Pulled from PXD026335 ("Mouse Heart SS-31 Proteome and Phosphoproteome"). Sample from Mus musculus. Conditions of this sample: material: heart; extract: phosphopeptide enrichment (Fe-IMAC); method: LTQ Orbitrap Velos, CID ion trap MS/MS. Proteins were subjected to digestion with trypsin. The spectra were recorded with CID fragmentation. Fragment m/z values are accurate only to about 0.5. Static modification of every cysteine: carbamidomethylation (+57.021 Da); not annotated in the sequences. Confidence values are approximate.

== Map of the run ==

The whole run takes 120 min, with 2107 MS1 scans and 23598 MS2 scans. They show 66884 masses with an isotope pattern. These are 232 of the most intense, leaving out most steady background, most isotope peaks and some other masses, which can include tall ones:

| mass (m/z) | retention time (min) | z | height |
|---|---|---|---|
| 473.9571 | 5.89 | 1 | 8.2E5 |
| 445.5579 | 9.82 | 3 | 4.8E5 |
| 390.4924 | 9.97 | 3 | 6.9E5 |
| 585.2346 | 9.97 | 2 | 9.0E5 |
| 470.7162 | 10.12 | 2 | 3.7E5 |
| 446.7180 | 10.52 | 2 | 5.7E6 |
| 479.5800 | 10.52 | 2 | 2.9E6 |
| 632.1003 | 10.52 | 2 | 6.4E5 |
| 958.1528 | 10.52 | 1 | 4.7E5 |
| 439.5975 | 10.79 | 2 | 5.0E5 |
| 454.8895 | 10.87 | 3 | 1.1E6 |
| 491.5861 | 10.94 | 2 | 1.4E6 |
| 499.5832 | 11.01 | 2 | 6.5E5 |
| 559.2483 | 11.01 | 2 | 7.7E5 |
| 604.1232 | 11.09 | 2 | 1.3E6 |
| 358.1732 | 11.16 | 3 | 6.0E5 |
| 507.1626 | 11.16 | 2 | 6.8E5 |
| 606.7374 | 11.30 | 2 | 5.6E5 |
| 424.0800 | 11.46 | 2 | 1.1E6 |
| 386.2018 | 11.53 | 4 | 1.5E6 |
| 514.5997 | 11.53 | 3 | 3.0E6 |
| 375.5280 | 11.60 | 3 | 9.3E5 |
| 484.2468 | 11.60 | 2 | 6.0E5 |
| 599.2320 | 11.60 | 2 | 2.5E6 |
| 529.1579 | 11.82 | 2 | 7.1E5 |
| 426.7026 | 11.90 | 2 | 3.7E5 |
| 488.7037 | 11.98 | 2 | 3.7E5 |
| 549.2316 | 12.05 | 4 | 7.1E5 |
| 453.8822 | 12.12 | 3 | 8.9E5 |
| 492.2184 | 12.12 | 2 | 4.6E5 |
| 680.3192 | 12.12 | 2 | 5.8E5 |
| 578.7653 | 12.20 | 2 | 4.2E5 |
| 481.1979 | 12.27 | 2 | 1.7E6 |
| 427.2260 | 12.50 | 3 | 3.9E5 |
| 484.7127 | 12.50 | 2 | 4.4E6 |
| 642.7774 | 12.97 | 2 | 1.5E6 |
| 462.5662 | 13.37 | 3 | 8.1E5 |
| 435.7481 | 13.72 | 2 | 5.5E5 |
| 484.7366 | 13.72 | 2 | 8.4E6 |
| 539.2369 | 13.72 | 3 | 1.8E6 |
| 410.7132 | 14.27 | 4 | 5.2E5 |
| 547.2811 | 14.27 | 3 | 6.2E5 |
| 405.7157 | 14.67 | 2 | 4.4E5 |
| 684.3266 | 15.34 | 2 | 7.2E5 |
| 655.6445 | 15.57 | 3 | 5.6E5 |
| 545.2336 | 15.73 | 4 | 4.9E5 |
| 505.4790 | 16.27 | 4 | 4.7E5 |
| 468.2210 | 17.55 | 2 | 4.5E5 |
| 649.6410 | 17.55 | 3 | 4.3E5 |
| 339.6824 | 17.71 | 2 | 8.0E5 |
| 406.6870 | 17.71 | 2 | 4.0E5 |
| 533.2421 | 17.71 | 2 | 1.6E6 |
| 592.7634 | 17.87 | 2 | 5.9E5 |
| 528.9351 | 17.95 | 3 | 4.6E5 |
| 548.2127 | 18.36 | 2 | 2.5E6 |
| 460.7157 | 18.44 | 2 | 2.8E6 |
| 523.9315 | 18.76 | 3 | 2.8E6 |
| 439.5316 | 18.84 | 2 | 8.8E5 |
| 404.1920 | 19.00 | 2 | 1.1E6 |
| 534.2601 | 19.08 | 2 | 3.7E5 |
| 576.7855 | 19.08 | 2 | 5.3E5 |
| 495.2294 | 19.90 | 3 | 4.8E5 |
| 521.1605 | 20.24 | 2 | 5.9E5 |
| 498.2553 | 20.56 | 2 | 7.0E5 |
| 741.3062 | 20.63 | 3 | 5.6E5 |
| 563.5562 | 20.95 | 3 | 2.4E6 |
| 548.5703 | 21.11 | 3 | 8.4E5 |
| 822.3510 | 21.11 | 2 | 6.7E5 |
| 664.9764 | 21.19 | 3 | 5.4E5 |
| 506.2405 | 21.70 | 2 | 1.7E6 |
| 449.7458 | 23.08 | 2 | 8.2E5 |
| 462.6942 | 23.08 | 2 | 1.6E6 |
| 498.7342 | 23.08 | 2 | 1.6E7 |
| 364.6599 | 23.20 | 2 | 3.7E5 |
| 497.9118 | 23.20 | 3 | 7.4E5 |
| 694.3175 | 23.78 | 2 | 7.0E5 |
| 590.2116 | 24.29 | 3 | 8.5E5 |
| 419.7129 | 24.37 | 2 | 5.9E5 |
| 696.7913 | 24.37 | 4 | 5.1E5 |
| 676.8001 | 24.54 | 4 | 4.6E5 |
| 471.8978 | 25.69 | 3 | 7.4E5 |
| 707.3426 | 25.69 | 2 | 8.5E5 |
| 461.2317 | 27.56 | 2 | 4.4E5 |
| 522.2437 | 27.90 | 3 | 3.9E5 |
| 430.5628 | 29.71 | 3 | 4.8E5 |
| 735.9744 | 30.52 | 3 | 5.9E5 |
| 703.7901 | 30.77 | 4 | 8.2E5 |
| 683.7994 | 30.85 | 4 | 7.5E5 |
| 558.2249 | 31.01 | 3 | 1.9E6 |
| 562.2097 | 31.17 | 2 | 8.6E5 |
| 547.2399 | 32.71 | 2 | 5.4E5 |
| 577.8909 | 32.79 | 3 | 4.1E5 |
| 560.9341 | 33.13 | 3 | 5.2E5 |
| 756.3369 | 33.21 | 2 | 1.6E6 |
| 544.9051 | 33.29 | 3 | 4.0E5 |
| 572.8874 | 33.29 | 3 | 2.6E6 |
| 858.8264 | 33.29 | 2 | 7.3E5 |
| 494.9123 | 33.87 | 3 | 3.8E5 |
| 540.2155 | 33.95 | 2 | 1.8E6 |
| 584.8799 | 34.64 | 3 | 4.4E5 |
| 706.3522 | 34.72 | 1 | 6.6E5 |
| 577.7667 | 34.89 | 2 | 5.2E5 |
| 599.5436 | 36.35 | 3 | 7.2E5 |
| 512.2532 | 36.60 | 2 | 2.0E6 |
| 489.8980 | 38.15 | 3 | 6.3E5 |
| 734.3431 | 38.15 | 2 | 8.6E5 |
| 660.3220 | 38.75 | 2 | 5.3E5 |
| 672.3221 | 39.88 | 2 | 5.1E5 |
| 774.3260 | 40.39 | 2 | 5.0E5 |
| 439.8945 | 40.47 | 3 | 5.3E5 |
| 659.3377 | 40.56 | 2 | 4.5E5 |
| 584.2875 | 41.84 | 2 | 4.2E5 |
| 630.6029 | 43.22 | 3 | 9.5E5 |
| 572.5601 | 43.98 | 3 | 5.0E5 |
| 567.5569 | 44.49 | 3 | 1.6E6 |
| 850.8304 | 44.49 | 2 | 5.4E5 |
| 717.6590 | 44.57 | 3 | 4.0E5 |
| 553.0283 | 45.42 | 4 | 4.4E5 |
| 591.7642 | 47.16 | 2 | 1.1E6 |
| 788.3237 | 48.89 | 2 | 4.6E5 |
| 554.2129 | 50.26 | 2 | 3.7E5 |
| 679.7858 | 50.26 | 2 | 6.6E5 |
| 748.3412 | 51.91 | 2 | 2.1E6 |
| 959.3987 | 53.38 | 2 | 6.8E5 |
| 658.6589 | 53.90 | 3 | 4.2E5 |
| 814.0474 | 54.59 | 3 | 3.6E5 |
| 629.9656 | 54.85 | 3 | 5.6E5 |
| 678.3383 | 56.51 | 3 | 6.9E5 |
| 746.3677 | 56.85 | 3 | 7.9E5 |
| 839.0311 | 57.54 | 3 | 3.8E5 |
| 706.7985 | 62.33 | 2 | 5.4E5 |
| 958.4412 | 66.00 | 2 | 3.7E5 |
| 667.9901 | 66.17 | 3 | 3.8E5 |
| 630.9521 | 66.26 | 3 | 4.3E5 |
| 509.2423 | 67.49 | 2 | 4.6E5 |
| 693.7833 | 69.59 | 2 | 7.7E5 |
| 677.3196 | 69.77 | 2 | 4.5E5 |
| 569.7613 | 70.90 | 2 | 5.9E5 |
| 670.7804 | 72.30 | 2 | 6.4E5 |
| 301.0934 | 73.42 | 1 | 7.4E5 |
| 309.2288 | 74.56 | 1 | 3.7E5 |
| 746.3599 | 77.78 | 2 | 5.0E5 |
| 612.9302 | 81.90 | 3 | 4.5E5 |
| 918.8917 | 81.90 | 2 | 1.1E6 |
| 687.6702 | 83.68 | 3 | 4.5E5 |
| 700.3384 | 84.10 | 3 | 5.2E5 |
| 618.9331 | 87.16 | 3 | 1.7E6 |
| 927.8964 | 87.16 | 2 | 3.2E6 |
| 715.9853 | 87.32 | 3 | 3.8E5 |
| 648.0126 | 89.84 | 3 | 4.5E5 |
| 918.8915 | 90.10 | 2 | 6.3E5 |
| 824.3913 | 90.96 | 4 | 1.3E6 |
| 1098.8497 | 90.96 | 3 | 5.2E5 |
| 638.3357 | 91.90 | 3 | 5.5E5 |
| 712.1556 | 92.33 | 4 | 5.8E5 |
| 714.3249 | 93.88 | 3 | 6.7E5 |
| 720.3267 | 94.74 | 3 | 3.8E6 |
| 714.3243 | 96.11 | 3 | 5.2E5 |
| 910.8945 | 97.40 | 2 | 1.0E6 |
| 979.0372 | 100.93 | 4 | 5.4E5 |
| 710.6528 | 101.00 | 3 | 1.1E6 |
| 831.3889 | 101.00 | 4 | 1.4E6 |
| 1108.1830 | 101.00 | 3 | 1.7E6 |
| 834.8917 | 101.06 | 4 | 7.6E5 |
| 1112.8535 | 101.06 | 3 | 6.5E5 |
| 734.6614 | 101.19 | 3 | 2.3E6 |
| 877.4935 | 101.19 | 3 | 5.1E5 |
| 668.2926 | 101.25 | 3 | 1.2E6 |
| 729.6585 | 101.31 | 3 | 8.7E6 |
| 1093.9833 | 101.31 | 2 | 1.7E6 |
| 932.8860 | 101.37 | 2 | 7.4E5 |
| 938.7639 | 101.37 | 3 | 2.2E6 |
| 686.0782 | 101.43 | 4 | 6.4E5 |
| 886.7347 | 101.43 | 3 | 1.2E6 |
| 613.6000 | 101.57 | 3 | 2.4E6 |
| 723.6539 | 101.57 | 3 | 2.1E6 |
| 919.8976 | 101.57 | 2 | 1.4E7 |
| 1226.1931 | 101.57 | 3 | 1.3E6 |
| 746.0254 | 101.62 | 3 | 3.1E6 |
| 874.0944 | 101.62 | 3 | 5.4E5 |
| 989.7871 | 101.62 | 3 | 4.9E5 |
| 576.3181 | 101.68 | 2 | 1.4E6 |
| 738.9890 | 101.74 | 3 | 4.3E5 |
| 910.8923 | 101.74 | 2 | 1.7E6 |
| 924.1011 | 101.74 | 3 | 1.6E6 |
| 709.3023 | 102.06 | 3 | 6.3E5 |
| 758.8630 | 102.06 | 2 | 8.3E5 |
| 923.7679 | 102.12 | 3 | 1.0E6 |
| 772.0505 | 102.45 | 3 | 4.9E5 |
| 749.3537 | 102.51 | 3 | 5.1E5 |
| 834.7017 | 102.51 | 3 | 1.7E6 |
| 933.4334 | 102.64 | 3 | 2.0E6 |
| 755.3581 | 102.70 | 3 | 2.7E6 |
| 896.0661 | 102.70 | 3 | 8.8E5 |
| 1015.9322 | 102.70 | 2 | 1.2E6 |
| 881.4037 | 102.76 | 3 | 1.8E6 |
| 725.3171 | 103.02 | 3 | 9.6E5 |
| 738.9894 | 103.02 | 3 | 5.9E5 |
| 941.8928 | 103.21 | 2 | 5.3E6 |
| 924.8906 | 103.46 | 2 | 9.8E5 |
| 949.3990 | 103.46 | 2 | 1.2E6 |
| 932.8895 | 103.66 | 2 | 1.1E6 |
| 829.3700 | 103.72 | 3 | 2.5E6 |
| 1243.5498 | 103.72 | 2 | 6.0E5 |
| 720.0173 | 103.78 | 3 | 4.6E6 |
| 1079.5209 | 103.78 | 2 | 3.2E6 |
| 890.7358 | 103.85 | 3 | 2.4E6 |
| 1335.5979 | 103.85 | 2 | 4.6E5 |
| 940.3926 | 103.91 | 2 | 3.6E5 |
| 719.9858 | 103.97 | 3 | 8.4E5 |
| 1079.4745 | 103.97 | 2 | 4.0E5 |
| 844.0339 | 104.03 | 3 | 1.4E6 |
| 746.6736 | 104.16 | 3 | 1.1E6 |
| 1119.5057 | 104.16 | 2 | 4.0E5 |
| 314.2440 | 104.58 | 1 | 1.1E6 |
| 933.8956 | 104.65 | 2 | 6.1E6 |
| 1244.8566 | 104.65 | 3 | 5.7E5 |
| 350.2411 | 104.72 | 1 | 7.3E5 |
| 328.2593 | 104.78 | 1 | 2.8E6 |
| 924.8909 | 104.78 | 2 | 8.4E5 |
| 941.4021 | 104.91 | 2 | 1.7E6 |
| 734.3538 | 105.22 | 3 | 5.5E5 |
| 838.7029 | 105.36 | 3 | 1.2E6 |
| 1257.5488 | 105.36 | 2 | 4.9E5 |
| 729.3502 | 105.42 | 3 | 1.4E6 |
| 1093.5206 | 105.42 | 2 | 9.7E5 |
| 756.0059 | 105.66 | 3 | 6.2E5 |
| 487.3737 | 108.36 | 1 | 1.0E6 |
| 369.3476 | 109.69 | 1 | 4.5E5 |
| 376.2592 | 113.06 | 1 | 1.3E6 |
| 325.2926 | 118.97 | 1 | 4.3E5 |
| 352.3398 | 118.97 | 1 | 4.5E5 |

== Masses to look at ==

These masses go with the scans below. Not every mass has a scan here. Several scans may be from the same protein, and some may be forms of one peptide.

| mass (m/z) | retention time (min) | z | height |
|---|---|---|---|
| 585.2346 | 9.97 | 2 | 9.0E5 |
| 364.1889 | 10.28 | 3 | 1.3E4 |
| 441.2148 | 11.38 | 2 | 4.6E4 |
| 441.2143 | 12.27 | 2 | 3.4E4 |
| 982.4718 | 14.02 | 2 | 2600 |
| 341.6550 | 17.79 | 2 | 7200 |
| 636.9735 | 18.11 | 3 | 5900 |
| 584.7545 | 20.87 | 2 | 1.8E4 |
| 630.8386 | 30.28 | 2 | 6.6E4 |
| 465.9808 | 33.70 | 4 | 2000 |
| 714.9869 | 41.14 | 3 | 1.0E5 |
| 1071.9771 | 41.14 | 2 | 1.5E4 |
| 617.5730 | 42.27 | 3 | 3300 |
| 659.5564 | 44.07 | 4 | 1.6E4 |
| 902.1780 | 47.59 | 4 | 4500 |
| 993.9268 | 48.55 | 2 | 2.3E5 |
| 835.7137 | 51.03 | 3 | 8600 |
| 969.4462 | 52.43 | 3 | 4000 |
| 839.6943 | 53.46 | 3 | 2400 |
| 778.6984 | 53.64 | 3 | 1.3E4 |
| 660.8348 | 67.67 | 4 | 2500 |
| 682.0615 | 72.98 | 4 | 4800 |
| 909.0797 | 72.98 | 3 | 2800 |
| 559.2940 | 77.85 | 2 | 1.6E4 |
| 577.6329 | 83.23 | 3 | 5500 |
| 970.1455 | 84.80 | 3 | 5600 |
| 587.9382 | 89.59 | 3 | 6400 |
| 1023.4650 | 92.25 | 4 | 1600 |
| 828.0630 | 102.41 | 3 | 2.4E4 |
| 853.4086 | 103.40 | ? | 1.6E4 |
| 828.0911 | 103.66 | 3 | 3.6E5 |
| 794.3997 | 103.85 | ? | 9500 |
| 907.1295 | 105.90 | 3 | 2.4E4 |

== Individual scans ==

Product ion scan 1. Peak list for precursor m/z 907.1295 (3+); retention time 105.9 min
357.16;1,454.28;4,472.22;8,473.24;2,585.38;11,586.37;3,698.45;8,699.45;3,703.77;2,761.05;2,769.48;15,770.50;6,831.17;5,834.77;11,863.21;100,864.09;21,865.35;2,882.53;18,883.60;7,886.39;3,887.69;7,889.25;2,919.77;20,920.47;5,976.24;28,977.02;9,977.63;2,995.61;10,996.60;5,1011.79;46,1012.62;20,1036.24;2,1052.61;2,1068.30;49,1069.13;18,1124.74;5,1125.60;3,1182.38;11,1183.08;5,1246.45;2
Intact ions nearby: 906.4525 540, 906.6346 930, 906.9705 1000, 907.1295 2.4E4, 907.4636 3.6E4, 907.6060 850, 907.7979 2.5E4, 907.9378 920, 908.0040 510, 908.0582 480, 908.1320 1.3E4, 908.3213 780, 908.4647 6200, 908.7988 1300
Ranked matches:
1. [Formyl]-SLQDIIAILGM[Oxidation]DELSEEDKLTVSR - 40%
Fragment matches: 454.28 -> b4-H2O; 472.22 -> b4; 473.24 -> b4 iso1; 585.38 -> b5; 586.37 -> b5 iso1; 698.45 -> b6; 699.45 -> b6 iso1; 769.48 -> b7; 770.50 -> b7 iso1; 831.17 -> y22³⁺; 834.77 -> y14²⁺; 863.21 -> y15²⁺; 882.53 -> b8; 883.60 -> b8 iso1; 919.77 -> y16²⁺; 976.24 -> y17²⁺; 995.61 -> b9; 996.60 -> b9 iso1; 1011.79 -> y18²⁺; 1052.61 -> b10; 1068.30 -> y19²⁺; 1124.74 -> y20²⁺; 1182.38 -> y21²⁺

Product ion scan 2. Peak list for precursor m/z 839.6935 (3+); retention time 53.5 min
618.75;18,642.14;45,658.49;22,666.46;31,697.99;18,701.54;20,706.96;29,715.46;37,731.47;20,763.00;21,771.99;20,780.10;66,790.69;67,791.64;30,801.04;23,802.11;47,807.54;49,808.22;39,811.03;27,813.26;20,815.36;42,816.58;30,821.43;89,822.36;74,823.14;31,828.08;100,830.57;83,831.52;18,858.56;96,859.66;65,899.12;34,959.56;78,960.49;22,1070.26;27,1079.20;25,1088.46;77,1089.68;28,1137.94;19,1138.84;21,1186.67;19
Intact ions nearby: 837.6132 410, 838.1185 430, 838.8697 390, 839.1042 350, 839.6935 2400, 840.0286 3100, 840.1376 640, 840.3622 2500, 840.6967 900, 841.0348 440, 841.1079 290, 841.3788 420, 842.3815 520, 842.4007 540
Ranked matches:
1. NEPRSSDS[Phospho]EEAFETPESTTPVK - 20%
2. NEPRSS[Phospho]DSEEAFETPESTTPVK - 20%
3. NEPRS[Phospho]SDSEEAFETPESTTPVK - 15%
Positional isomers that this scan does not fully resolve.
Fragment matches for the leading candidate: 618.75 -> y11²⁺; 642.14 -> b11²⁺; 666.46 -> b12-H3PO4²⁺; 715.46 -> b12²⁺; 780.10 -> b13²⁺; 802.11 -> y21³⁺; 830.57 -> b14²⁺; 858.56 -> y8; 859.66 -> y8 iso1; 959.56 -> y9; 960.49 -> y9 iso1; 1079.20 -> b19-H2O²⁺; 1137.94 -> y20²⁺

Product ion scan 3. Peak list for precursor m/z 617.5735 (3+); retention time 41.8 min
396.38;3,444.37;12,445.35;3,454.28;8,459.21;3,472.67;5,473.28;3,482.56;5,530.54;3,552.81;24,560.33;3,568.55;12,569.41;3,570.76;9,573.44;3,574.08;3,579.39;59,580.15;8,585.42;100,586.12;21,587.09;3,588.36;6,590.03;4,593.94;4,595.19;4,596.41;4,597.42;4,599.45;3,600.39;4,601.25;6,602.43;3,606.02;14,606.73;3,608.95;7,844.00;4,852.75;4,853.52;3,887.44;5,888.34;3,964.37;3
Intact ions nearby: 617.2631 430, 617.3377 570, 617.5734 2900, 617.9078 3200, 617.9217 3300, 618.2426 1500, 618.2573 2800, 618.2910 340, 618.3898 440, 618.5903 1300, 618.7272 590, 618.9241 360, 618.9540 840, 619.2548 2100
Ranked matches:
1. RHS[Phospho]DTDDGPGM[Oxidation]YFEK - 60%
2. RHSDT[Phospho]DDGPGM[Oxidation]YFEK - 30%
Positional isomers that this scan does not fully resolve.
Fragment matches for the leading candidate: 444.37 -> y7²⁺; 454.28 -> b7²⁺; 472.67 -> y8²⁺; 579.39 -> b5-H3PO4 or y10-NH3²⁺; 586.12 -> y4; 587.09 -> y4 iso1; 887.44 -> y7; 888.34 -> y7 iso1; 964.37 -> b8

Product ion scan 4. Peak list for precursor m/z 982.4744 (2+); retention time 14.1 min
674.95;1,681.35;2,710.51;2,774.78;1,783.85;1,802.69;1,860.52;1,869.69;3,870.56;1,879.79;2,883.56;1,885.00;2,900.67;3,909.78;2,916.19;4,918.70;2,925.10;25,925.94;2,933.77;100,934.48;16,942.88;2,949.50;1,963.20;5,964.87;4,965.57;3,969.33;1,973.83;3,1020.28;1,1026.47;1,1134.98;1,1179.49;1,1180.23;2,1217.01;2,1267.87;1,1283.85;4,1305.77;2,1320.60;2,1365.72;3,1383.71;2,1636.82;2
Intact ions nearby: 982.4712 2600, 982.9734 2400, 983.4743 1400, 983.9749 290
Ranked matches:
1. RGS[Phospho]QGDIKQQNGNPGTVK - 50%
2. RGSQGDIKQQNGNPGT[Phospho]VK - 5%
Positional isomers that this scan does not fully resolve.
Fragment matches for the leading candidate: 681.35 -> b6; 933.77 -> prec-H3PO4²⁺; 1283.85 -> y12; 1365.72 -> b13-H3PO4

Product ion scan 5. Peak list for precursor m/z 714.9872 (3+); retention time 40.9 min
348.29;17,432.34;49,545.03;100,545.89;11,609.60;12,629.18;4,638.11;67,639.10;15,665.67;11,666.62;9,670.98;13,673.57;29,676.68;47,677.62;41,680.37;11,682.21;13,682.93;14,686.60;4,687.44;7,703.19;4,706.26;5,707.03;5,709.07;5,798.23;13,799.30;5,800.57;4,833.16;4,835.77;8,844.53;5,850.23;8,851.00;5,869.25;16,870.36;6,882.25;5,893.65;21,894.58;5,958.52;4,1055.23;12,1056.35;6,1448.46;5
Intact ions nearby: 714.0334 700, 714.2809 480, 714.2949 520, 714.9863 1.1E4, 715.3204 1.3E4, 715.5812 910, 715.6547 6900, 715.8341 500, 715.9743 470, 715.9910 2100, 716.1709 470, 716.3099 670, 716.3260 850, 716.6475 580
Ranked matches:
1. [Acetyl]-ADESS[Phospho]DAAGEPQPAPAPVRR - 60%
2. [Acetyl]-ADES[Phospho]SDAAGEPQPAPAPVRR - 30%
Positional isomers that this scan does not fully resolve.
Fragment matches for the leading candidate: 348.29 -> y6²⁺; 432.34 -> y8²⁺; 545.03 -> y10²⁺; 609.60 -> y11²⁺; 629.18 -> b6-H3PO4; 638.11 -> y12²⁺; 673.57 -> y13²⁺; 680.37 -> b13-H2O²⁺; 798.23 -> b7; 799.30 -> b7 iso1; 844.53 -> y17-H3PO4²⁺; 850.23 -> y16²⁺; 869.25 -> b8; 870.36 -> b8 iso1; 893.65 -> y17²⁺; 1055.23 -> b10; 1056.35 -> b10 iso1; 1448.46 -> b14

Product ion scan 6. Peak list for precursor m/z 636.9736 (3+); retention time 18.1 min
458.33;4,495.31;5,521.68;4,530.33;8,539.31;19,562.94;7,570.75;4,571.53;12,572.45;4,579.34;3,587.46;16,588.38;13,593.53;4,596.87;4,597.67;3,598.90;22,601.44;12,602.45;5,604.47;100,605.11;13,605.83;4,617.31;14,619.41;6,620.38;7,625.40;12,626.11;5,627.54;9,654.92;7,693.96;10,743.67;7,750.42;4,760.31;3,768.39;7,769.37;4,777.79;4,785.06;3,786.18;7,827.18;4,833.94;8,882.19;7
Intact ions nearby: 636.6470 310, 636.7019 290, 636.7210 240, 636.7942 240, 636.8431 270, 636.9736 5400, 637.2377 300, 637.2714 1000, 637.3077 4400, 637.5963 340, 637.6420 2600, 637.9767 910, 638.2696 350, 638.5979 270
Ranked matches:
1. KQS[Phospho]VSGTPEENAASAKPK - 75%
2. KQSVS[Phospho]GTPEENAASAKPK - 10%
3. KQSVSGT[Phospho]PEENAASAKPK - 10%
Positional isomers that this scan does not fully resolve.
Fragment matches for the leading candidate: 458.33 -> y9²⁺; 530.33 -> y5; 571.53 -> y11²⁺; 601.44 -> y6; 602.45 -> y6 iso1; 604.47 -> prec-H3PO4³⁺; 605.83 -> b12-H3PO4²⁺; 619.41 -> b11²⁺; 654.92 -> b12²⁺; 693.96 -> y14²⁺

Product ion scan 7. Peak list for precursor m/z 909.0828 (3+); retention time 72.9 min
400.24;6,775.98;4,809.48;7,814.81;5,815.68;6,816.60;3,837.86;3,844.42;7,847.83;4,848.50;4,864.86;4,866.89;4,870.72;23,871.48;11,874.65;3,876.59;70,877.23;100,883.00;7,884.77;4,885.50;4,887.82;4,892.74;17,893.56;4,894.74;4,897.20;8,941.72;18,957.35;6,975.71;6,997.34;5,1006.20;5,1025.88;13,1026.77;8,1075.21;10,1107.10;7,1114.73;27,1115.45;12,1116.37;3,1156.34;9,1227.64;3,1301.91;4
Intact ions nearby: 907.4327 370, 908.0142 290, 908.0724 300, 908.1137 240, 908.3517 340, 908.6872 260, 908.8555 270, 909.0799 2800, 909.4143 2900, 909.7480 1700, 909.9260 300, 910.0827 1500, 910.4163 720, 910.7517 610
Ranked matches:
1. SPTEYHEPVYANPFCRPVT[Phospho]PQR - 90%
Fragment matches: 400.24 -> y3; 844.42 -> b7; 876.59 -> prec-H3PO4³⁺; 892.74 -> y15-H3PO4²⁺ or y14²⁺; 897.20 -> b15²⁺; 941.72 -> y15²⁺; 957.35 -> y16-H3PO4²⁺; 1006.20 -> y16²⁺; 1025.88 -> y17-H3PO4²⁺; 1107.10 -> y18-H3PO4²⁺; 1114.73 -> b19-H3PO4²⁺; 1156.34 -> y18²⁺

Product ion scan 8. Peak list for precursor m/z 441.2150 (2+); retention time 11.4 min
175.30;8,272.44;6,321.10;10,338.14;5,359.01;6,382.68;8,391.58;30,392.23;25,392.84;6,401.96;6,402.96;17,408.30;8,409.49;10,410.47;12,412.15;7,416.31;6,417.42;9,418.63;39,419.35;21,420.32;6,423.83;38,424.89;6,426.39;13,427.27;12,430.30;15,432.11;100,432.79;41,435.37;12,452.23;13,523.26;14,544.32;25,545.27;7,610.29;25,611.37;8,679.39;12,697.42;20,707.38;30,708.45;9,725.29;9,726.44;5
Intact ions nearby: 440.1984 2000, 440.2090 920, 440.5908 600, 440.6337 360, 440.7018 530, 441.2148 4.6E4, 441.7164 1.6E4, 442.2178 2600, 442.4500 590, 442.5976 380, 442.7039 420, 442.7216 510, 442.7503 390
Ranked matches:
1. [Formyl]-RSSANYR - 85%
Fragment matches: 175.30 -> y1; 338.14 -> y2; 412.15 -> b4-H2O; 430.30 -> b4; 432.11 -> prec-H2O²⁺; 452.23 -> y3; 523.26 -> y4; 544.32 -> b5; 545.27 -> b5 iso1; 610.29 -> y5; 611.37 -> y5 iso1; 679.39 -> y6-H2O or a6; 697.42 -> y6; 707.38 -> b6; 708.45 -> b6 iso1

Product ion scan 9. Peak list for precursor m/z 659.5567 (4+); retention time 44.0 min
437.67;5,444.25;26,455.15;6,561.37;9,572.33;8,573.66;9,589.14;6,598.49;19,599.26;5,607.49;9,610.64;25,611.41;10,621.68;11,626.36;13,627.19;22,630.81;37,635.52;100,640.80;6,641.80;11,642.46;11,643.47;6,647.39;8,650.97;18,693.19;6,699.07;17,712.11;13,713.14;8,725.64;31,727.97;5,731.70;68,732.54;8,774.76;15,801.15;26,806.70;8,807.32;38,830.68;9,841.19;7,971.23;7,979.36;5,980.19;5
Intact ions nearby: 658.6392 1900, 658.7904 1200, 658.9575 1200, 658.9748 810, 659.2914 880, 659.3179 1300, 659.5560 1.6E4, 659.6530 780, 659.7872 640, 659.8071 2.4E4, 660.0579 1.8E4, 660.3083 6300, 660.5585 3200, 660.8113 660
Ranked matches:
1. ASREPHTEASFPLQESES[Phospho]PKEAK - 60%
2. ASREPHTEAS[Phospho]FPLQESESPKEAK - 15%
3. ASREPHTEASFPLQES[Phospho]ESPKEAK - 10%
4. ASREPHT[Phospho]EASFPLQESESPKEAK - 5%
Positional isomers that this scan does not fully resolve.
Fragment matches for the leading candidate: 444.25 -> b4; 572.33 -> y5; 598.49 -> b11-H2O²⁺; 607.49 -> b11²⁺; 635.52 -> prec-H3PO4⁴⁺; 699.07 -> y18³⁺ or y19-H3PO4³⁺; 712.11 -> y12²⁺; 731.70 -> y19³⁺; 830.68 -> b22³⁺; 841.19 -> b15²⁺

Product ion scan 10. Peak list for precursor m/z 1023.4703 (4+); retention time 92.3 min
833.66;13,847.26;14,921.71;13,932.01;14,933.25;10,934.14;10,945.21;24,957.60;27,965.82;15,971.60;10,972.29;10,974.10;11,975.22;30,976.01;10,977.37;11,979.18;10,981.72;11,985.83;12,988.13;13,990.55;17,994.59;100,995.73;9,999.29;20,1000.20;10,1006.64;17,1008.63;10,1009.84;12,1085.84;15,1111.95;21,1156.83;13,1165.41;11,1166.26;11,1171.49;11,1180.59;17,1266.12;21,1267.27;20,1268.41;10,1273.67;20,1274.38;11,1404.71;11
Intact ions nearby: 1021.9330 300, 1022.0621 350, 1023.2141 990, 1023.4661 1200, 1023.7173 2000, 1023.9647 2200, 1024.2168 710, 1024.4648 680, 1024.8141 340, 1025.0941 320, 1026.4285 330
Ranked matches: unidentified

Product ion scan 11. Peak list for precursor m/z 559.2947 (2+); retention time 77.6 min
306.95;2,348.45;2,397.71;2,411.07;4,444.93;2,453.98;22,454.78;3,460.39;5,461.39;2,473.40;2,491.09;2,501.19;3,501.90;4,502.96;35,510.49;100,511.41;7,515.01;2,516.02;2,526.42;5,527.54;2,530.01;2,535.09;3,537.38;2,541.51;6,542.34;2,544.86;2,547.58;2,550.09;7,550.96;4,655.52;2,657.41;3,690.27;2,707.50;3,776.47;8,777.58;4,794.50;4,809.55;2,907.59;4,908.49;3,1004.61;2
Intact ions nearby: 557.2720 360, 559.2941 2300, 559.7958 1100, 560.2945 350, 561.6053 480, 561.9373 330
Ranked matches:
1. IPLHVFS[Phospho]PK - 99%
Fragment matches: 453.98 -> y8-H3PO4²⁺; 460.39 -> y4-H3PO4; 461.39 -> b4; 502.96 -> y8²⁺; 510.49 -> prec-H3PO4²⁺; 657.41 -> y5; 707.50 -> b6; 794.50 -> y6; 809.55 -> y7-H3PO4; 907.59 -> y7; 908.49 -> y7 iso1

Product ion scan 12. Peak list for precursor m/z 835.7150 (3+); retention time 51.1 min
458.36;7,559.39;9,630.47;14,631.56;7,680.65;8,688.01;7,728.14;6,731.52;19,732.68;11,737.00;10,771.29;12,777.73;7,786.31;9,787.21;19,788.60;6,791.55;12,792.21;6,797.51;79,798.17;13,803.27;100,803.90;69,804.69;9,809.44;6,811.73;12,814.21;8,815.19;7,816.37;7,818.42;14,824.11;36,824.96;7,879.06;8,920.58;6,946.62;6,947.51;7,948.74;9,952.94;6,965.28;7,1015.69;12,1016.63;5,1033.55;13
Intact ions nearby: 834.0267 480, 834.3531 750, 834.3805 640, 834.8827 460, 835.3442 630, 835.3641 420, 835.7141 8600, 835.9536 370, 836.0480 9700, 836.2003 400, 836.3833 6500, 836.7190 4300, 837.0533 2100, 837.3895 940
Ranked matches:
1. [Gln->pyro-Glu]-QKEAGLSQS[Phospho]HDDLSNTTATPSVR - 50%
2. [Gln->pyro-Glu]-QKEAGLS[Phospho]QSHDDLSNTTATPSVR - 30%
3. [Gln->pyro-Glu]-QKEAGLSQSHDDLS[Phospho]NTTATPSVR - 10%
Positional isomers that this scan does not fully resolve.
Fragment matches for the leading candidate: 458.36 -> y4; 559.39 -> y5; 630.47 -> y6; 688.01 -> b13-H3PO4²⁺; 731.52 -> y7; 732.68 -> y7 iso1; 737.00 -> b13²⁺; 788.60 -> b15-H3PO4²⁺; 797.51 -> a8; 803.27 -> prec-H3PO4³⁺; 879.06 -> b16-H2O²⁺; 946.62 -> y9; 948.74 -> y17²⁺; 1033.55 -> y10 or y19²⁺

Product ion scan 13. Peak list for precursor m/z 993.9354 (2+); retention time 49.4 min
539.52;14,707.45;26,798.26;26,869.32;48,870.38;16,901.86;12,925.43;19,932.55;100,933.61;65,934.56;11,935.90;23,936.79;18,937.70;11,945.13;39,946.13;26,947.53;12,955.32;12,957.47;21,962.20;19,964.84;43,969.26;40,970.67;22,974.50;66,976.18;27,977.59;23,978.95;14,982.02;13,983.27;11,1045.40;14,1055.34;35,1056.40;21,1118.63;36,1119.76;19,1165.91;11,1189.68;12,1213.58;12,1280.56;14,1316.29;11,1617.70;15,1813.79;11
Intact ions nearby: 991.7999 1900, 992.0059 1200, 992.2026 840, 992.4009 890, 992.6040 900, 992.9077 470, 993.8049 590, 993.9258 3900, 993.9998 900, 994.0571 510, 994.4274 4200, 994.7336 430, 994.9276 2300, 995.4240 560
Ranked matches:
1. [Acetyl]-ADES[Phospho]SDAAGEPQPAPAPVR - 45%
2. [Acetyl]-ADESS[Phospho]DAAGEPQPAPAPVR - 45%
Positional isomers that this scan does not fully resolve.
Fragment matches for the leading candidate: 539.52 -> y5; 707.45 -> y7; 798.26 -> b7; 869.32 -> b8; 870.38 -> b8 iso1; 932.55 -> y9; 933.61 -> y9 iso1; 945.13 -> prec-H3PO4²⁺; 957.47 -> b10-H3PO4; 1055.34 -> b10; 1056.40 -> b10 iso1; 1118.63 -> y11; 1119.76 -> y11 iso1; 1189.68 -> y12; 1280.56 -> b12

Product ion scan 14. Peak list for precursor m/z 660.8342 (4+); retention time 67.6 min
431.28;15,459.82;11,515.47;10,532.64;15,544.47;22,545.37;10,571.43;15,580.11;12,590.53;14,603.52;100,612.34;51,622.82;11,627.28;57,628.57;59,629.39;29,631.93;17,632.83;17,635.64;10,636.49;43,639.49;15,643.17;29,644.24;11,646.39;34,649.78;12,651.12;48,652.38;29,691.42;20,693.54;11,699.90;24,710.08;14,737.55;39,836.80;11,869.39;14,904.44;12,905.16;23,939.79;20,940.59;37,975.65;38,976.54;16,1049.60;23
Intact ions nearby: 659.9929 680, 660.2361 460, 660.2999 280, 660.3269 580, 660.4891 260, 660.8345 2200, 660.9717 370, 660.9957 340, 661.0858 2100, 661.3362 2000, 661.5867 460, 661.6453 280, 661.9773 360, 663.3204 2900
Ranked matches:
1. RSPVS[Phospho]PQLQQQHQAAAAAFLQQR - 50%
2. RS[Phospho]PVSPQLQQQHQAAAAAFLQQR - 35%
Positional isomers that this scan does not fully resolve.
Fragment matches for the leading candidate: 431.28 -> y3; 532.64 -> b13³⁺; 544.47 -> y4; 545.37 -> y4 iso1; 603.52 -> b16³⁺; 627.28 -> b17³⁺; 636.49 -> prec-H3PO4⁴⁺; 646.39 -> y17³⁺; 651.12 -> b18³⁺; 691.42 -> y5; 699.90 -> b19³⁺; 737.55 -> b20³⁺; 869.39 -> b15²⁺; 904.44 -> y8 or b16²⁺; 905.16 -> y16²⁺; 975.65 -> y9 or b18²⁺

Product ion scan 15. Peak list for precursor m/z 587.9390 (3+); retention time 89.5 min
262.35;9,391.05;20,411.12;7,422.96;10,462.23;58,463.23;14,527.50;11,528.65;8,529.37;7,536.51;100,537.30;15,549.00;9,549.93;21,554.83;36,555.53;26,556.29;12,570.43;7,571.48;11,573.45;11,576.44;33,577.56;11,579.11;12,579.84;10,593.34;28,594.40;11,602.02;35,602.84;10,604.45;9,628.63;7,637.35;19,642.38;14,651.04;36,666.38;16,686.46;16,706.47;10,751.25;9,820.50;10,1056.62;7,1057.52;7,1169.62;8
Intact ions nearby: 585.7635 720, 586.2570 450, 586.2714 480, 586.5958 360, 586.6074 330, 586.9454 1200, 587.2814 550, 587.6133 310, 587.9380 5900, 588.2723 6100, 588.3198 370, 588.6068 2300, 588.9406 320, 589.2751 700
Ranked matches:
1. RLS[Phospho]TQFENLMAESR - 75%
2. RLST[Phospho]QFENLMAESR - 25%
Positional isomers that this scan does not fully resolve.
Fragment matches for the leading candidate: 262.35 -> y2; 391.05 -> y3; 411.12 -> y7²⁺; 422.96 -> b7-H3PO4²⁺; 462.23 -> y4; 463.23 -> y4 iso1; 536.51 -> b9-H3PO4²⁺; 549.00 -> y9²⁺; 554.83 -> prec-H3PO4³⁺; 576.44 -> b9-H2O²⁺ or y5-NH3; 593.34 -> y5; 594.40 -> y5 iso1; 602.02 -> b10-H3PO4²⁺; 637.35 -> b11-H3PO4²⁺; 651.04 -> b10²⁺; 666.38 -> b5; 686.46 -> b11²⁺; 706.47 -> y6; 751.25 -> b12²⁺; 820.50 -> y7; 1056.62 -> b8; 1169.62 -> b9

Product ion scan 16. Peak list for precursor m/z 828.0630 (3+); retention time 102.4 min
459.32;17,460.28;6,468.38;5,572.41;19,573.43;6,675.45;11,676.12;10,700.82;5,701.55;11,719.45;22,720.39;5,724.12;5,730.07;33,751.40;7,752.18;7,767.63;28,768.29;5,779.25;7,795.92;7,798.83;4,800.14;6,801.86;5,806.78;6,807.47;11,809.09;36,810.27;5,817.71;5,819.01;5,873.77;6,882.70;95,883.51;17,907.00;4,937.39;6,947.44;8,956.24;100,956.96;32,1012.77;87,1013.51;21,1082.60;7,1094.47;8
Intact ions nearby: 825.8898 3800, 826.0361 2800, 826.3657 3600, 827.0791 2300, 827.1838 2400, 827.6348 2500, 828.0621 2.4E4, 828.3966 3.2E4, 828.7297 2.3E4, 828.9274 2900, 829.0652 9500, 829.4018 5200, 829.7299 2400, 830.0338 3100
Ranked matches:
1. [Gln->pyro-Glu]-QALYLM[Oxidation]FDTPQESPVKS[Phospho]PPVR - 60%
2. [Gln->pyro-Glu]-QALYLM[Oxidation]FDTPQES[Phospho]PVKSPPVR - 30%
Positional isomers that this scan does not fully resolve.
Fragment matches for the leading candidate: 459.32 -> b4; 460.28 -> b4 iso1; 468.38 -> y4; 572.41 -> b5; 573.43 -> b5 iso1; 675.45 -> y17³⁺; 719.45 -> b6; 720.39 -> b6 iso1; 730.07 -> y18³⁺; 751.40 -> y13²⁺; 767.63 -> y19³⁺; 809.09 -> y14²⁺; 882.70 -> y15²⁺; 907.00 -> y16-H3PO4²⁺; 956.24 -> y16²⁺; 1012.77 -> y17²⁺; 1082.60 -> b9

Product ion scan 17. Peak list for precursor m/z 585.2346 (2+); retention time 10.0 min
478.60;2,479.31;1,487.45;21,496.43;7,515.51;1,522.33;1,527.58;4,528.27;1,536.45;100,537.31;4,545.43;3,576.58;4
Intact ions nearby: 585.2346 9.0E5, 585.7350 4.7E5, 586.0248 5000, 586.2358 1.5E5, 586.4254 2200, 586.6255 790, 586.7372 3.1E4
Ranked matches:
1. RRS[Phospho]S[Phospho]ANYR - 35%
2. RRS[Phospho]SANY[Phospho]R - 10%
3. RRSS[Phospho]ANY[Phospho]R - 10%
Positional isomers that this scan does not fully resolve.
Fragment matches for the leading candidate: 536.45 -> prec-H3PO4²⁺

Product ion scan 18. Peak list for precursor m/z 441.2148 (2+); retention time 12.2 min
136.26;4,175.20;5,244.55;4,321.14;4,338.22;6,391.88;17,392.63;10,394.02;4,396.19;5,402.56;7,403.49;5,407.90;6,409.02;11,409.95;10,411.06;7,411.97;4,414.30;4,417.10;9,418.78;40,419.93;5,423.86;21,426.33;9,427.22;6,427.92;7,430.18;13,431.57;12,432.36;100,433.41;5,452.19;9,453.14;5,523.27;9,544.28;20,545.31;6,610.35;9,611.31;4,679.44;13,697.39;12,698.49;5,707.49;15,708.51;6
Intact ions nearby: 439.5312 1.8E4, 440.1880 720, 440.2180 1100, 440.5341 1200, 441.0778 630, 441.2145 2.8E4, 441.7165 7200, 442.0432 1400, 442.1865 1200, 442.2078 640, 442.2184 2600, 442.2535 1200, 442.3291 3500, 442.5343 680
Same precursor as scan 8. Shared peaks include scan 8's b5, b6, y1, y2, y3, y4, y5 and y6.
Ranked matches:
1. [Formyl]-RSSANYR - 85%
Fragment matches: 175.20 -> y1; 321.14 -> y2-NH3; 338.22 -> y2; 430.18 -> b4; 432.36 -> prec-H2O²⁺; 452.19 -> y3; 523.27 -> y4; 544.28 -> b5; 545.31 -> b5 iso1; 610.35 -> y5; 611.31 -> y5 iso1; 679.44 -> y6-H2O or a6; 697.39 -> y6; 698.49 -> y6 iso1; 707.49 -> b6; 708.51 -> b6 iso1

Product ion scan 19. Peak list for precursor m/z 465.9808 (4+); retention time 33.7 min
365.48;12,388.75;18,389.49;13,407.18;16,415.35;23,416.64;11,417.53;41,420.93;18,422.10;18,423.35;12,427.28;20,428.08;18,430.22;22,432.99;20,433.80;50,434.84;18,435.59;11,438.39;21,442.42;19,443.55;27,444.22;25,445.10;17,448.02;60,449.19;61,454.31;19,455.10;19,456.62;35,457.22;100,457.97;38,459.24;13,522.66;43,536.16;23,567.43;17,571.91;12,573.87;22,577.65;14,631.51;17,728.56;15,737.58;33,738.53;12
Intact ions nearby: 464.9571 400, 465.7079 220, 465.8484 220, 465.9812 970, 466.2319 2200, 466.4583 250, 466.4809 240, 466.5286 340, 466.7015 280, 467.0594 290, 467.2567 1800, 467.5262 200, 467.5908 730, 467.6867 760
Ranked matches: unknown

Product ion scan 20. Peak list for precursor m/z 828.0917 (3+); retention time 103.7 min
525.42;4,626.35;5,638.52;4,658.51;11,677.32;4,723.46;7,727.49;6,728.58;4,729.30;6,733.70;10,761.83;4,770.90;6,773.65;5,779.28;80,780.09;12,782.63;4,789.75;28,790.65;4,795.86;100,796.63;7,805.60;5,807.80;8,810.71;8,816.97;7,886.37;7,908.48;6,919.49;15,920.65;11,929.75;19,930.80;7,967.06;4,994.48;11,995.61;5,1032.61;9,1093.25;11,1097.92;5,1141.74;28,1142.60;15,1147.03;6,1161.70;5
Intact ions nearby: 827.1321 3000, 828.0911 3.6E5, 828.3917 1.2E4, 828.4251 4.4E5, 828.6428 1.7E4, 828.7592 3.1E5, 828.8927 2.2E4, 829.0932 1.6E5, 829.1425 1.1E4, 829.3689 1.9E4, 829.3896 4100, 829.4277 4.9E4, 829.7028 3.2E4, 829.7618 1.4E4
Ranked matches:
1. TVS[Phospho]QESLTPGKLEINFEQLLR - 65%
2. TVSQES[Phospho]LTPGKLEINFEQLLR - 15%
3. TVSQESLT[Phospho]PGKLEINFEQLLR - 10%
4. T[Phospho]VSQESLTPGKLEINFEQLLR - 10%
Positional isomers that this scan does not fully resolve.
Fragment matches for the leading candidate: 658.51 -> y5; 727.49 -> b7-H3PO4; 733.70 -> b14-H3PO4²⁺; 779.28 -> y13²⁺; 782.63 -> b14²⁺; 795.86 -> prec-H3PO4³⁺; 805.60 -> y6; 908.48 -> b8-H2O; 919.49 -> y7; 920.65 -> y7 iso1; 929.75 -> y16²⁺; 994.48 -> y17²⁺; 1032.61 -> y8; 1141.74 -> y19²⁺; 1161.70 -> y9

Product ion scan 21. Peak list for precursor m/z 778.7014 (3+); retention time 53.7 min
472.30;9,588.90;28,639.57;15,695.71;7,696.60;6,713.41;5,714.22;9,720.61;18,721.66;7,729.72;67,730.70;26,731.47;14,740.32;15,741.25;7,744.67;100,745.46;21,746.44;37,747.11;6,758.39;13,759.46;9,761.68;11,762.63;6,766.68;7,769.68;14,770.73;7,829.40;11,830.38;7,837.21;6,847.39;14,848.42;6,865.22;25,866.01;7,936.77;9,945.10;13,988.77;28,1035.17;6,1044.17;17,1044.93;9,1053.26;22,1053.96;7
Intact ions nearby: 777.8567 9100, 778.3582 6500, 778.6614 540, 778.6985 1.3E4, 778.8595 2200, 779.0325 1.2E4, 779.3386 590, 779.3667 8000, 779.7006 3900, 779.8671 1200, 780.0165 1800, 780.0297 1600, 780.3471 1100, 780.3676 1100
Ranked matches:
1. TQESCGIAPLTPSQS[Phospho]PKPEAR - 85%
2. TQESCGIAPLTPS[Phospho]QSPKPEAR - 10%
3. TQESCGIAPLT[Phospho]PSQSPKPEAR - 5%
Positional isomers that this scan does not fully resolve.
Fragment matches for the leading candidate: 472.30 -> y4; 588.90 -> y10²⁺; 639.57 -> y11²⁺; 744.67 -> y13²⁺; 746.44 -> prec-H3PO4³⁺; 758.39 -> b7-H2O; 829.40 -> b8-H2O; 847.39 -> b8; 848.42 -> b8 iso1; 865.22 -> y16²⁺; 945.10 -> y17²⁺; 988.77 -> y18²⁺; 1053.26 -> y19²⁺

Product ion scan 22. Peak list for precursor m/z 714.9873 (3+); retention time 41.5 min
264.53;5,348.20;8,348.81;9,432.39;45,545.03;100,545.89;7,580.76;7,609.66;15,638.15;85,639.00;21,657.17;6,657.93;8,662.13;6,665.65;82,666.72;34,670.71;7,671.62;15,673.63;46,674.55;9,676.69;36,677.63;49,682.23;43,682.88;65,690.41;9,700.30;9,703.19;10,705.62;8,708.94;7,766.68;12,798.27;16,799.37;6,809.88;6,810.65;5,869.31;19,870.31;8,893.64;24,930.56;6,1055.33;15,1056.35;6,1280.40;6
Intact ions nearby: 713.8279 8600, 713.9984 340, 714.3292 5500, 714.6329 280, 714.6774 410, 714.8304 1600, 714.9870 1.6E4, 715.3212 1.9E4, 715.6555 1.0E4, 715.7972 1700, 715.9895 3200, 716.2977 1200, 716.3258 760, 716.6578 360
Ranked matches:
1. [Acetyl]-ADES[Phospho]SDAAGEPQPAPAPVRR - 85%
2. [Acetyl]-ADESS[Phospho]DAAGEPQPAPAPVRR - 15%
Positional isomers that this scan does not fully resolve.
Fragment matches for the leading candidate: 264.53 -> y4²⁺; 348.20 -> y6²⁺; 432.39 -> y8²⁺; 545.03 -> y10²⁺; 609.66 -> y11²⁺; 638.15 -> y12²⁺; 673.63 -> y13²⁺; 677.63 -> y19³⁺; 682.23 -> prec-H3PO4³⁺; 700.30 -> b7-H3PO4; 708.94 -> y14²⁺; 766.68 -> y15²⁺ or y7; 798.27 -> b7; 799.37 -> b7 iso1; 809.88 -> y16²⁺; 869.31 -> b8; 870.31 -> b8 iso1; 893.64 -> y17²⁺; 1055.33 -> b10; 1056.35 -> b10 iso1; 1280.40 -> b12

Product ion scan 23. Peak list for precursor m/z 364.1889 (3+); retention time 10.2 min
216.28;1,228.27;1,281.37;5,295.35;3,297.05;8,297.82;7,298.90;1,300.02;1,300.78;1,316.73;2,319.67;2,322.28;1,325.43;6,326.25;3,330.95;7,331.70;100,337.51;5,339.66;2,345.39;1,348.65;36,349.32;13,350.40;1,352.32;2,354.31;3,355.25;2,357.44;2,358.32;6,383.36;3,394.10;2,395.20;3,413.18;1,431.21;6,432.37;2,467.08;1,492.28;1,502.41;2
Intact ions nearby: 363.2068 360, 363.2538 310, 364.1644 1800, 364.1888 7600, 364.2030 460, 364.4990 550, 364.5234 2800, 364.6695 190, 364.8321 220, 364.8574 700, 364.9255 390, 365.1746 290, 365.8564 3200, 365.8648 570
Ranked matches:
1. RAS[Phospho]PPAAGKR - 99%
Fragment matches: 295.35 -> b5²⁺; 297.05 -> b3-H3PO4; 331.70 -> prec-H3PO4³⁺; 348.65 -> y7²⁺; 383.36 -> y8-H3PO4²⁺; 395.20 -> b3; 431.21 -> y4; 502.41 -> y5

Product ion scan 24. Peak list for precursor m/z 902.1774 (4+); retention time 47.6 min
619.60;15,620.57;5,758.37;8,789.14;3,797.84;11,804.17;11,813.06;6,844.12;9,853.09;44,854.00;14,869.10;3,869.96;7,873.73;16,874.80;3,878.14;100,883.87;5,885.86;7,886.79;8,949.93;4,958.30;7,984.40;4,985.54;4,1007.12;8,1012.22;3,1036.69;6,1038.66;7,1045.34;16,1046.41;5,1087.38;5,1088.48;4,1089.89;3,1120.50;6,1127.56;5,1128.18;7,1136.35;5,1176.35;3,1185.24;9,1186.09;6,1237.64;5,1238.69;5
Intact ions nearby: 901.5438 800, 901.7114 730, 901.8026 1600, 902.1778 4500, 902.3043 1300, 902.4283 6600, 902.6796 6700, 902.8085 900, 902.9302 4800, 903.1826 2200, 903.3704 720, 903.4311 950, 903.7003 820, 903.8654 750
Ranked matches:
1. KPTETPPVKETQQEPGEES[Phospho]PVPSEEHLAPETK - 80%
Fragment matches: 619.60 -> y11²⁺; 797.84 -> b14²⁺; 878.14 -> prec-H3PO4⁴⁺; 1007.12 -> y18²⁺; 1136.35 -> b21-H3PO4²⁺; 1185.24 -> b21²⁺; 1237.64 -> y11; 1238.69 -> y11 iso1

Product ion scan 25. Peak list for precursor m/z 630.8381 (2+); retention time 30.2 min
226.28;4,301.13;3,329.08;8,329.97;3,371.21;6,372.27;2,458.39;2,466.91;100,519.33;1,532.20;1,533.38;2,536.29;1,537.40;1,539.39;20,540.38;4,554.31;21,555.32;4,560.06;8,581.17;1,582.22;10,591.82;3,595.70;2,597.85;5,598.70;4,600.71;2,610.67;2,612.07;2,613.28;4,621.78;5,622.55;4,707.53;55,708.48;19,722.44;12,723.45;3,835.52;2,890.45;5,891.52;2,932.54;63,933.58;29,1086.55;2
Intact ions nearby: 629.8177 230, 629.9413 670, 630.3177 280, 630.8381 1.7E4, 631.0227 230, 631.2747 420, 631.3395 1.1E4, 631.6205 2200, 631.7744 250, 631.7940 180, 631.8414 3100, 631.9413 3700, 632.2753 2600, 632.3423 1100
Ranked matches:
1. AAGEPQPAPAPVR - 99%
Fragment matches: 301.13 -> a4; 329.08 -> b4; 371.21 -> y3; 372.27 -> y3 iso1; 466.91 -> y9²⁺; 536.29 -> b6-H2O; 539.39 -> y5; 540.38 -> y5 iso1; 554.31 -> b6; 555.32 -> b6 iso1; 560.06 -> y11²⁺; 621.78 -> prec-H2O²⁺; 707.53 -> y7; 708.48 -> y7 iso1; 722.44 -> b8; 723.45 -> b8 iso1; 890.45 -> b10; 891.52 -> b10 iso1; 932.54 -> y9; 933.58 -> y9 iso1; 1086.55 -> b12

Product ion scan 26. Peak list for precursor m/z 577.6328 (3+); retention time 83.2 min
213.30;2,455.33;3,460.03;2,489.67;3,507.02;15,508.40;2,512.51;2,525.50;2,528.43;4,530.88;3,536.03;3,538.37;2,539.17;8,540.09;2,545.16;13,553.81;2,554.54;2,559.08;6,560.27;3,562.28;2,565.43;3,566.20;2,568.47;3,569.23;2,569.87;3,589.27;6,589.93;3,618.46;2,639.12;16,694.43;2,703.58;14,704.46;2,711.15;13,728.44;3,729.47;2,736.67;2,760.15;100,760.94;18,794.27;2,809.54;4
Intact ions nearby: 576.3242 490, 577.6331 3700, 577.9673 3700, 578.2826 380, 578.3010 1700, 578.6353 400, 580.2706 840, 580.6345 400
Ranked matches:
1. LVLEVAQHLGES[Phospho]TVR - 80%
2. LVLEVAQHLGEST[Phospho]VR - 15%
Positional isomers that this scan does not fully resolve.
Fragment matches for the leading candidate: 213.30 -> b2; 455.33 -> b4; 489.67 -> y8²⁺; 507.02 -> y13³⁺; 530.88 -> b10²⁺; 545.16 -> prec-H3PO4³⁺; 553.81 -> y9²⁺; 589.27 -> y10²⁺; 639.12 -> y11²⁺; 703.58 -> y12²⁺; 711.15 -> y13-H3PO4²⁺ or y6-NH3; 728.44 -> y6; 760.15 -> y13²⁺; 809.54 -> y14²⁺

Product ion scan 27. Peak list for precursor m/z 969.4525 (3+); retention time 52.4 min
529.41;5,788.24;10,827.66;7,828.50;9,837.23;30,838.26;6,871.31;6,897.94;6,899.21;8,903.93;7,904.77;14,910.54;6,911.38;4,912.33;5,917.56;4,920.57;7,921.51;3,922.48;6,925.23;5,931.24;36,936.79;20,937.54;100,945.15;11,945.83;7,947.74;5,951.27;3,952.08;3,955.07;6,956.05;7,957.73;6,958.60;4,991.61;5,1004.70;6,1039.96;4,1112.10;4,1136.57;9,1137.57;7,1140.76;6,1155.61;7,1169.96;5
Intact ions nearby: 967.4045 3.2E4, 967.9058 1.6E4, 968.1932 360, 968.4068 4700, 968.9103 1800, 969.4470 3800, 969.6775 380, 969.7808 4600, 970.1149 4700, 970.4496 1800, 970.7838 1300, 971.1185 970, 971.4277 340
Ranked matches:
1. TPEKLDNTPAS[Phospho]PPRS[Phospho]PTEPSDTPIAK - 80%
Fragment matches: 529.41 -> y5; 788.24 -> y15-H3PO4²⁺ or y14²⁺; 827.66 -> b15-H3PO4²⁺; 828.50 -> y8; 837.23 -> y15²⁺; 899.21 -> b8; 920.57 -> y16²⁺; 936.79 -> prec-H3PO4³⁺; 1004.70 -> y18²⁺; 1112.10 -> y20²⁺; 1136.57 -> b11-H3PO4; 1140.76 -> b21-H3PO4²⁺; 1155.61 -> y11

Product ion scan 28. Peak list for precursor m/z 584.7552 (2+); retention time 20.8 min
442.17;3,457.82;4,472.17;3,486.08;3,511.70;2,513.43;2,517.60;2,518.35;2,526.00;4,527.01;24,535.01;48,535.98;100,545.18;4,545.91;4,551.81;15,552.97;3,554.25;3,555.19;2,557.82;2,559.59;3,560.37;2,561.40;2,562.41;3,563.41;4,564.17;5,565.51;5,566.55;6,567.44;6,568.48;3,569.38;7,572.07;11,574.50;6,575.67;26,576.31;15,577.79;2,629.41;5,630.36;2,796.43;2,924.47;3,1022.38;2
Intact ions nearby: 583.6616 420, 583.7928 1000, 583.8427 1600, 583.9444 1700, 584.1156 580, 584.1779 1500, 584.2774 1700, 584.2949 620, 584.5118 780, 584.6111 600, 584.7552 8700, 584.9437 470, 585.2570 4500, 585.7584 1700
Ranked matches:
1. QDES[Phospho]AWKPK - 55%
Fragment matches: 442.17 -> b4-H3PO4; 535.98 -> prec-H3PO4²⁺; 575.67 -> prec-H2O²⁺; 629.41 -> y5; 630.36 -> y5 iso1; 796.43 -> y6; 924.47 -> b8-H3PO4

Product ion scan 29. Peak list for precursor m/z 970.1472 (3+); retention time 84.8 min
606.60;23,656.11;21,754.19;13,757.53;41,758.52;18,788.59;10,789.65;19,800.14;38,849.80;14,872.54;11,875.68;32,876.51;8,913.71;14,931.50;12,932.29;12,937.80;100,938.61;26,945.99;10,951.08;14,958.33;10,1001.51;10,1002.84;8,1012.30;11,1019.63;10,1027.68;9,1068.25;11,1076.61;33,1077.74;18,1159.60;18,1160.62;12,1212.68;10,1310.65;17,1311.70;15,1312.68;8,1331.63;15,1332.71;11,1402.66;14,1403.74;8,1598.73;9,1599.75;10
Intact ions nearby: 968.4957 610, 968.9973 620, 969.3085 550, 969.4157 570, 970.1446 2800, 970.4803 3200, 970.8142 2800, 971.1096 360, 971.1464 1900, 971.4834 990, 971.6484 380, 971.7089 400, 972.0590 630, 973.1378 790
Ranked matches:
1. LGS[Phospho]PARHSPLDVPVAGDGTEDPSLTALR - 60%
2. LGSPARHS[Phospho]PLDVPVAGDGTEDPSLTALR - 30%
Positional isomers that this scan does not fully resolve.
Fragment matches for the leading candidate: 606.60 -> b11²⁺ or b12-H3PO4²⁺; 656.11 -> b12²⁺; 754.19 -> b14²⁺; 757.53 -> y7; 758.52 -> y7 iso1; 789.65 -> b15²⁺; 800.14 -> y16²⁺; 849.80 -> y17²⁺; 872.54 -> y8; 875.68 -> b17²⁺; 913.71 -> y26³⁺; 937.80 -> prec-H3PO4³⁺; 1001.51 -> y9; 1012.30 -> y20²⁺; 1027.68 -> b21-H3PO4²⁺; 1076.61 -> b21²⁺; 1159.60 -> y11; 1160.62 -> y11 iso1; 1212.68 -> b12-H3PO4; 1310.65 -> b12; 1311.70 -> b12 iso1; 1331.63 -> y13; 1332.71 -> y13 iso1; 1402.66 -> y14; 1403.74 -> y14 iso1; 1598.73 -> y16; 1599.75 -> y16 iso1

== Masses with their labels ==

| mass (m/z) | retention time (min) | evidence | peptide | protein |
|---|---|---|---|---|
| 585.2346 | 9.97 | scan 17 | RRS[Phospho]S[Phospho]ANYR (only a guess) | Tnni3, if the peptide is right |
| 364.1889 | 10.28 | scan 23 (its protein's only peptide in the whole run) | RAS[Phospho]PPAAGKR | Larp4b (rests on one peptide) |
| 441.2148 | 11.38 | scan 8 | [Formyl]-RSSANYR | Tnni3 |
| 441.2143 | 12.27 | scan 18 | [Formyl]-RSSANYR | Tnni3 |
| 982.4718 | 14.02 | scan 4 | RGS[Phospho]QGDIKQQNGNPGTVK (uncertain) | Pdlim5, if the peptide is right |
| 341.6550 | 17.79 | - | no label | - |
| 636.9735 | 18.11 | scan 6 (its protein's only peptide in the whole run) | KQS[Phospho]VSGTPEENAASAKPK (site uncertain) | Akap6 (rests on one peptide) |
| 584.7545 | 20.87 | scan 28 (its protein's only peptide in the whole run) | QDES[Phospho]AWKPK (uncertain) | Myo9a, if the peptide is right (rests on one peptide) |
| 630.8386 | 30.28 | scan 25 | AAGEPQPAPAPVR | Tnni3 |
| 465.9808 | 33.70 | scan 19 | no label | - |
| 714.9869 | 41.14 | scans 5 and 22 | [Acetyl]-ADES[Phospho]SDAAGEPQPAPAPVRR (site uncertain) | Tnni3 |
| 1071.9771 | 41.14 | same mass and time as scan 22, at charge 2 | [Acetyl]-ADES[Phospho]SDAAGEPQPAPAPVRR (site uncertain) | Tnni3 |
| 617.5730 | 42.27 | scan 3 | RHS[Phospho]DTDDGPGM[Oxidation]YFEK (site uncertain) | Cmya5 |
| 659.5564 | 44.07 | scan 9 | ASREPHTEASFPLQESES[Phospho]PKEAK (site uncertain) | Sync |
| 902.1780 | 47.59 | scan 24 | KPTETPPVKETQQEPGEES[Phospho]PVPSEEHLAPETK (uncertain) | Tacc2, if the peptide is right |
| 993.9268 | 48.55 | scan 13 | [Acetyl]-ADES[Phospho]SDAAGEPQPAPAPVR (site uncertain) | Tnni3 |
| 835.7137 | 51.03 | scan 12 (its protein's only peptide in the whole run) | [Gln->pyro-Glu]-QKEAGLSQS[Phospho]HDDLSNTTATPSVR (site uncertain) | C2cd2l (rests on one peptide) |
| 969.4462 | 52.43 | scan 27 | TPEKLDNTPAS[Phospho]PPRS[Phospho]PTEPSDTPIAK (uncertain) | Tacc2, if the peptide is right |
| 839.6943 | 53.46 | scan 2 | NEPRSSDS[Phospho]EEAFETPESTTPVK (only a guess) | Tacc2, if the peptide is right |
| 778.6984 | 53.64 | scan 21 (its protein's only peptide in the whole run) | TQESCGIAPLTPSQS[Phospho]PKPEAR (site uncertain) | Hspa12b (rests on one peptide) |
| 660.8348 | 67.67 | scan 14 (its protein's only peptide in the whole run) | RSPVS[Phospho]PQLQQQHQAAAAAFLQQR (site uncertain) | Cpeb2 (rests on one peptide) |
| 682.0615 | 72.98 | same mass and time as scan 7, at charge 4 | SPTEYHEPVYANPFCRPVT[Phospho]PQR | Palmd |
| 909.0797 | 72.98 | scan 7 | SPTEYHEPVYANPFCRPVT[Phospho]PQR | Palmd |
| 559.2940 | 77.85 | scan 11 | IPLHVFS[Phospho]PK | Pdlim5 (or a close relative) |
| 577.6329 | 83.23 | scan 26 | LVLEVAQHLGES[Phospho]TVR (site uncertain) | Atp5f1b |
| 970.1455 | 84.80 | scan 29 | LGS[Phospho]PARHSPLDVPVAGDGTEDPSLTALR (site uncertain) | Palmd |
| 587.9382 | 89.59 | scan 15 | RLS[Phospho]TQFENLMAESR (site uncertain) | Sync |
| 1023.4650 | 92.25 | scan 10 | no label | - |
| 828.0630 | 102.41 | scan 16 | [Gln->pyro-Glu]-QALYLM[Oxidation]FDTPQESPVKS[Phospho]PPVR (site uncertain) | Tacc2 |
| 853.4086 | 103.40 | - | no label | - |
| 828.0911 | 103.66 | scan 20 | TVS[Phospho]QESLTPGKLEINFEQLLR (site uncertain) | Nexn |
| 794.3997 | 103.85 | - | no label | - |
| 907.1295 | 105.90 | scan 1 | [Formyl]-SLQDIIAILGM[Oxidation]DELSEEDKLTVSR (only a guess) | Atp5f1b, if the peptide is right |

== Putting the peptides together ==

- Scans 5, 8, 13, 18, 22 and 25: 4 peptides of Troponin I, cardiac muscle (Tnni3, P48787). These scans cover residues 2-28 of its 211 residues. Scan 17 may belong here too.
- Scans 7 and 29: 2 peptides of Palmdelphin (Palmd, Q9JHU2). These scans cover residues 252-273 and 513-540 of its 551 residues.
- Scans 9 and 15: 2 peptides of Syncoilin (Sync, Q9EPM5). These scans cover residues 15-37 and 312-325 of its 470 residues.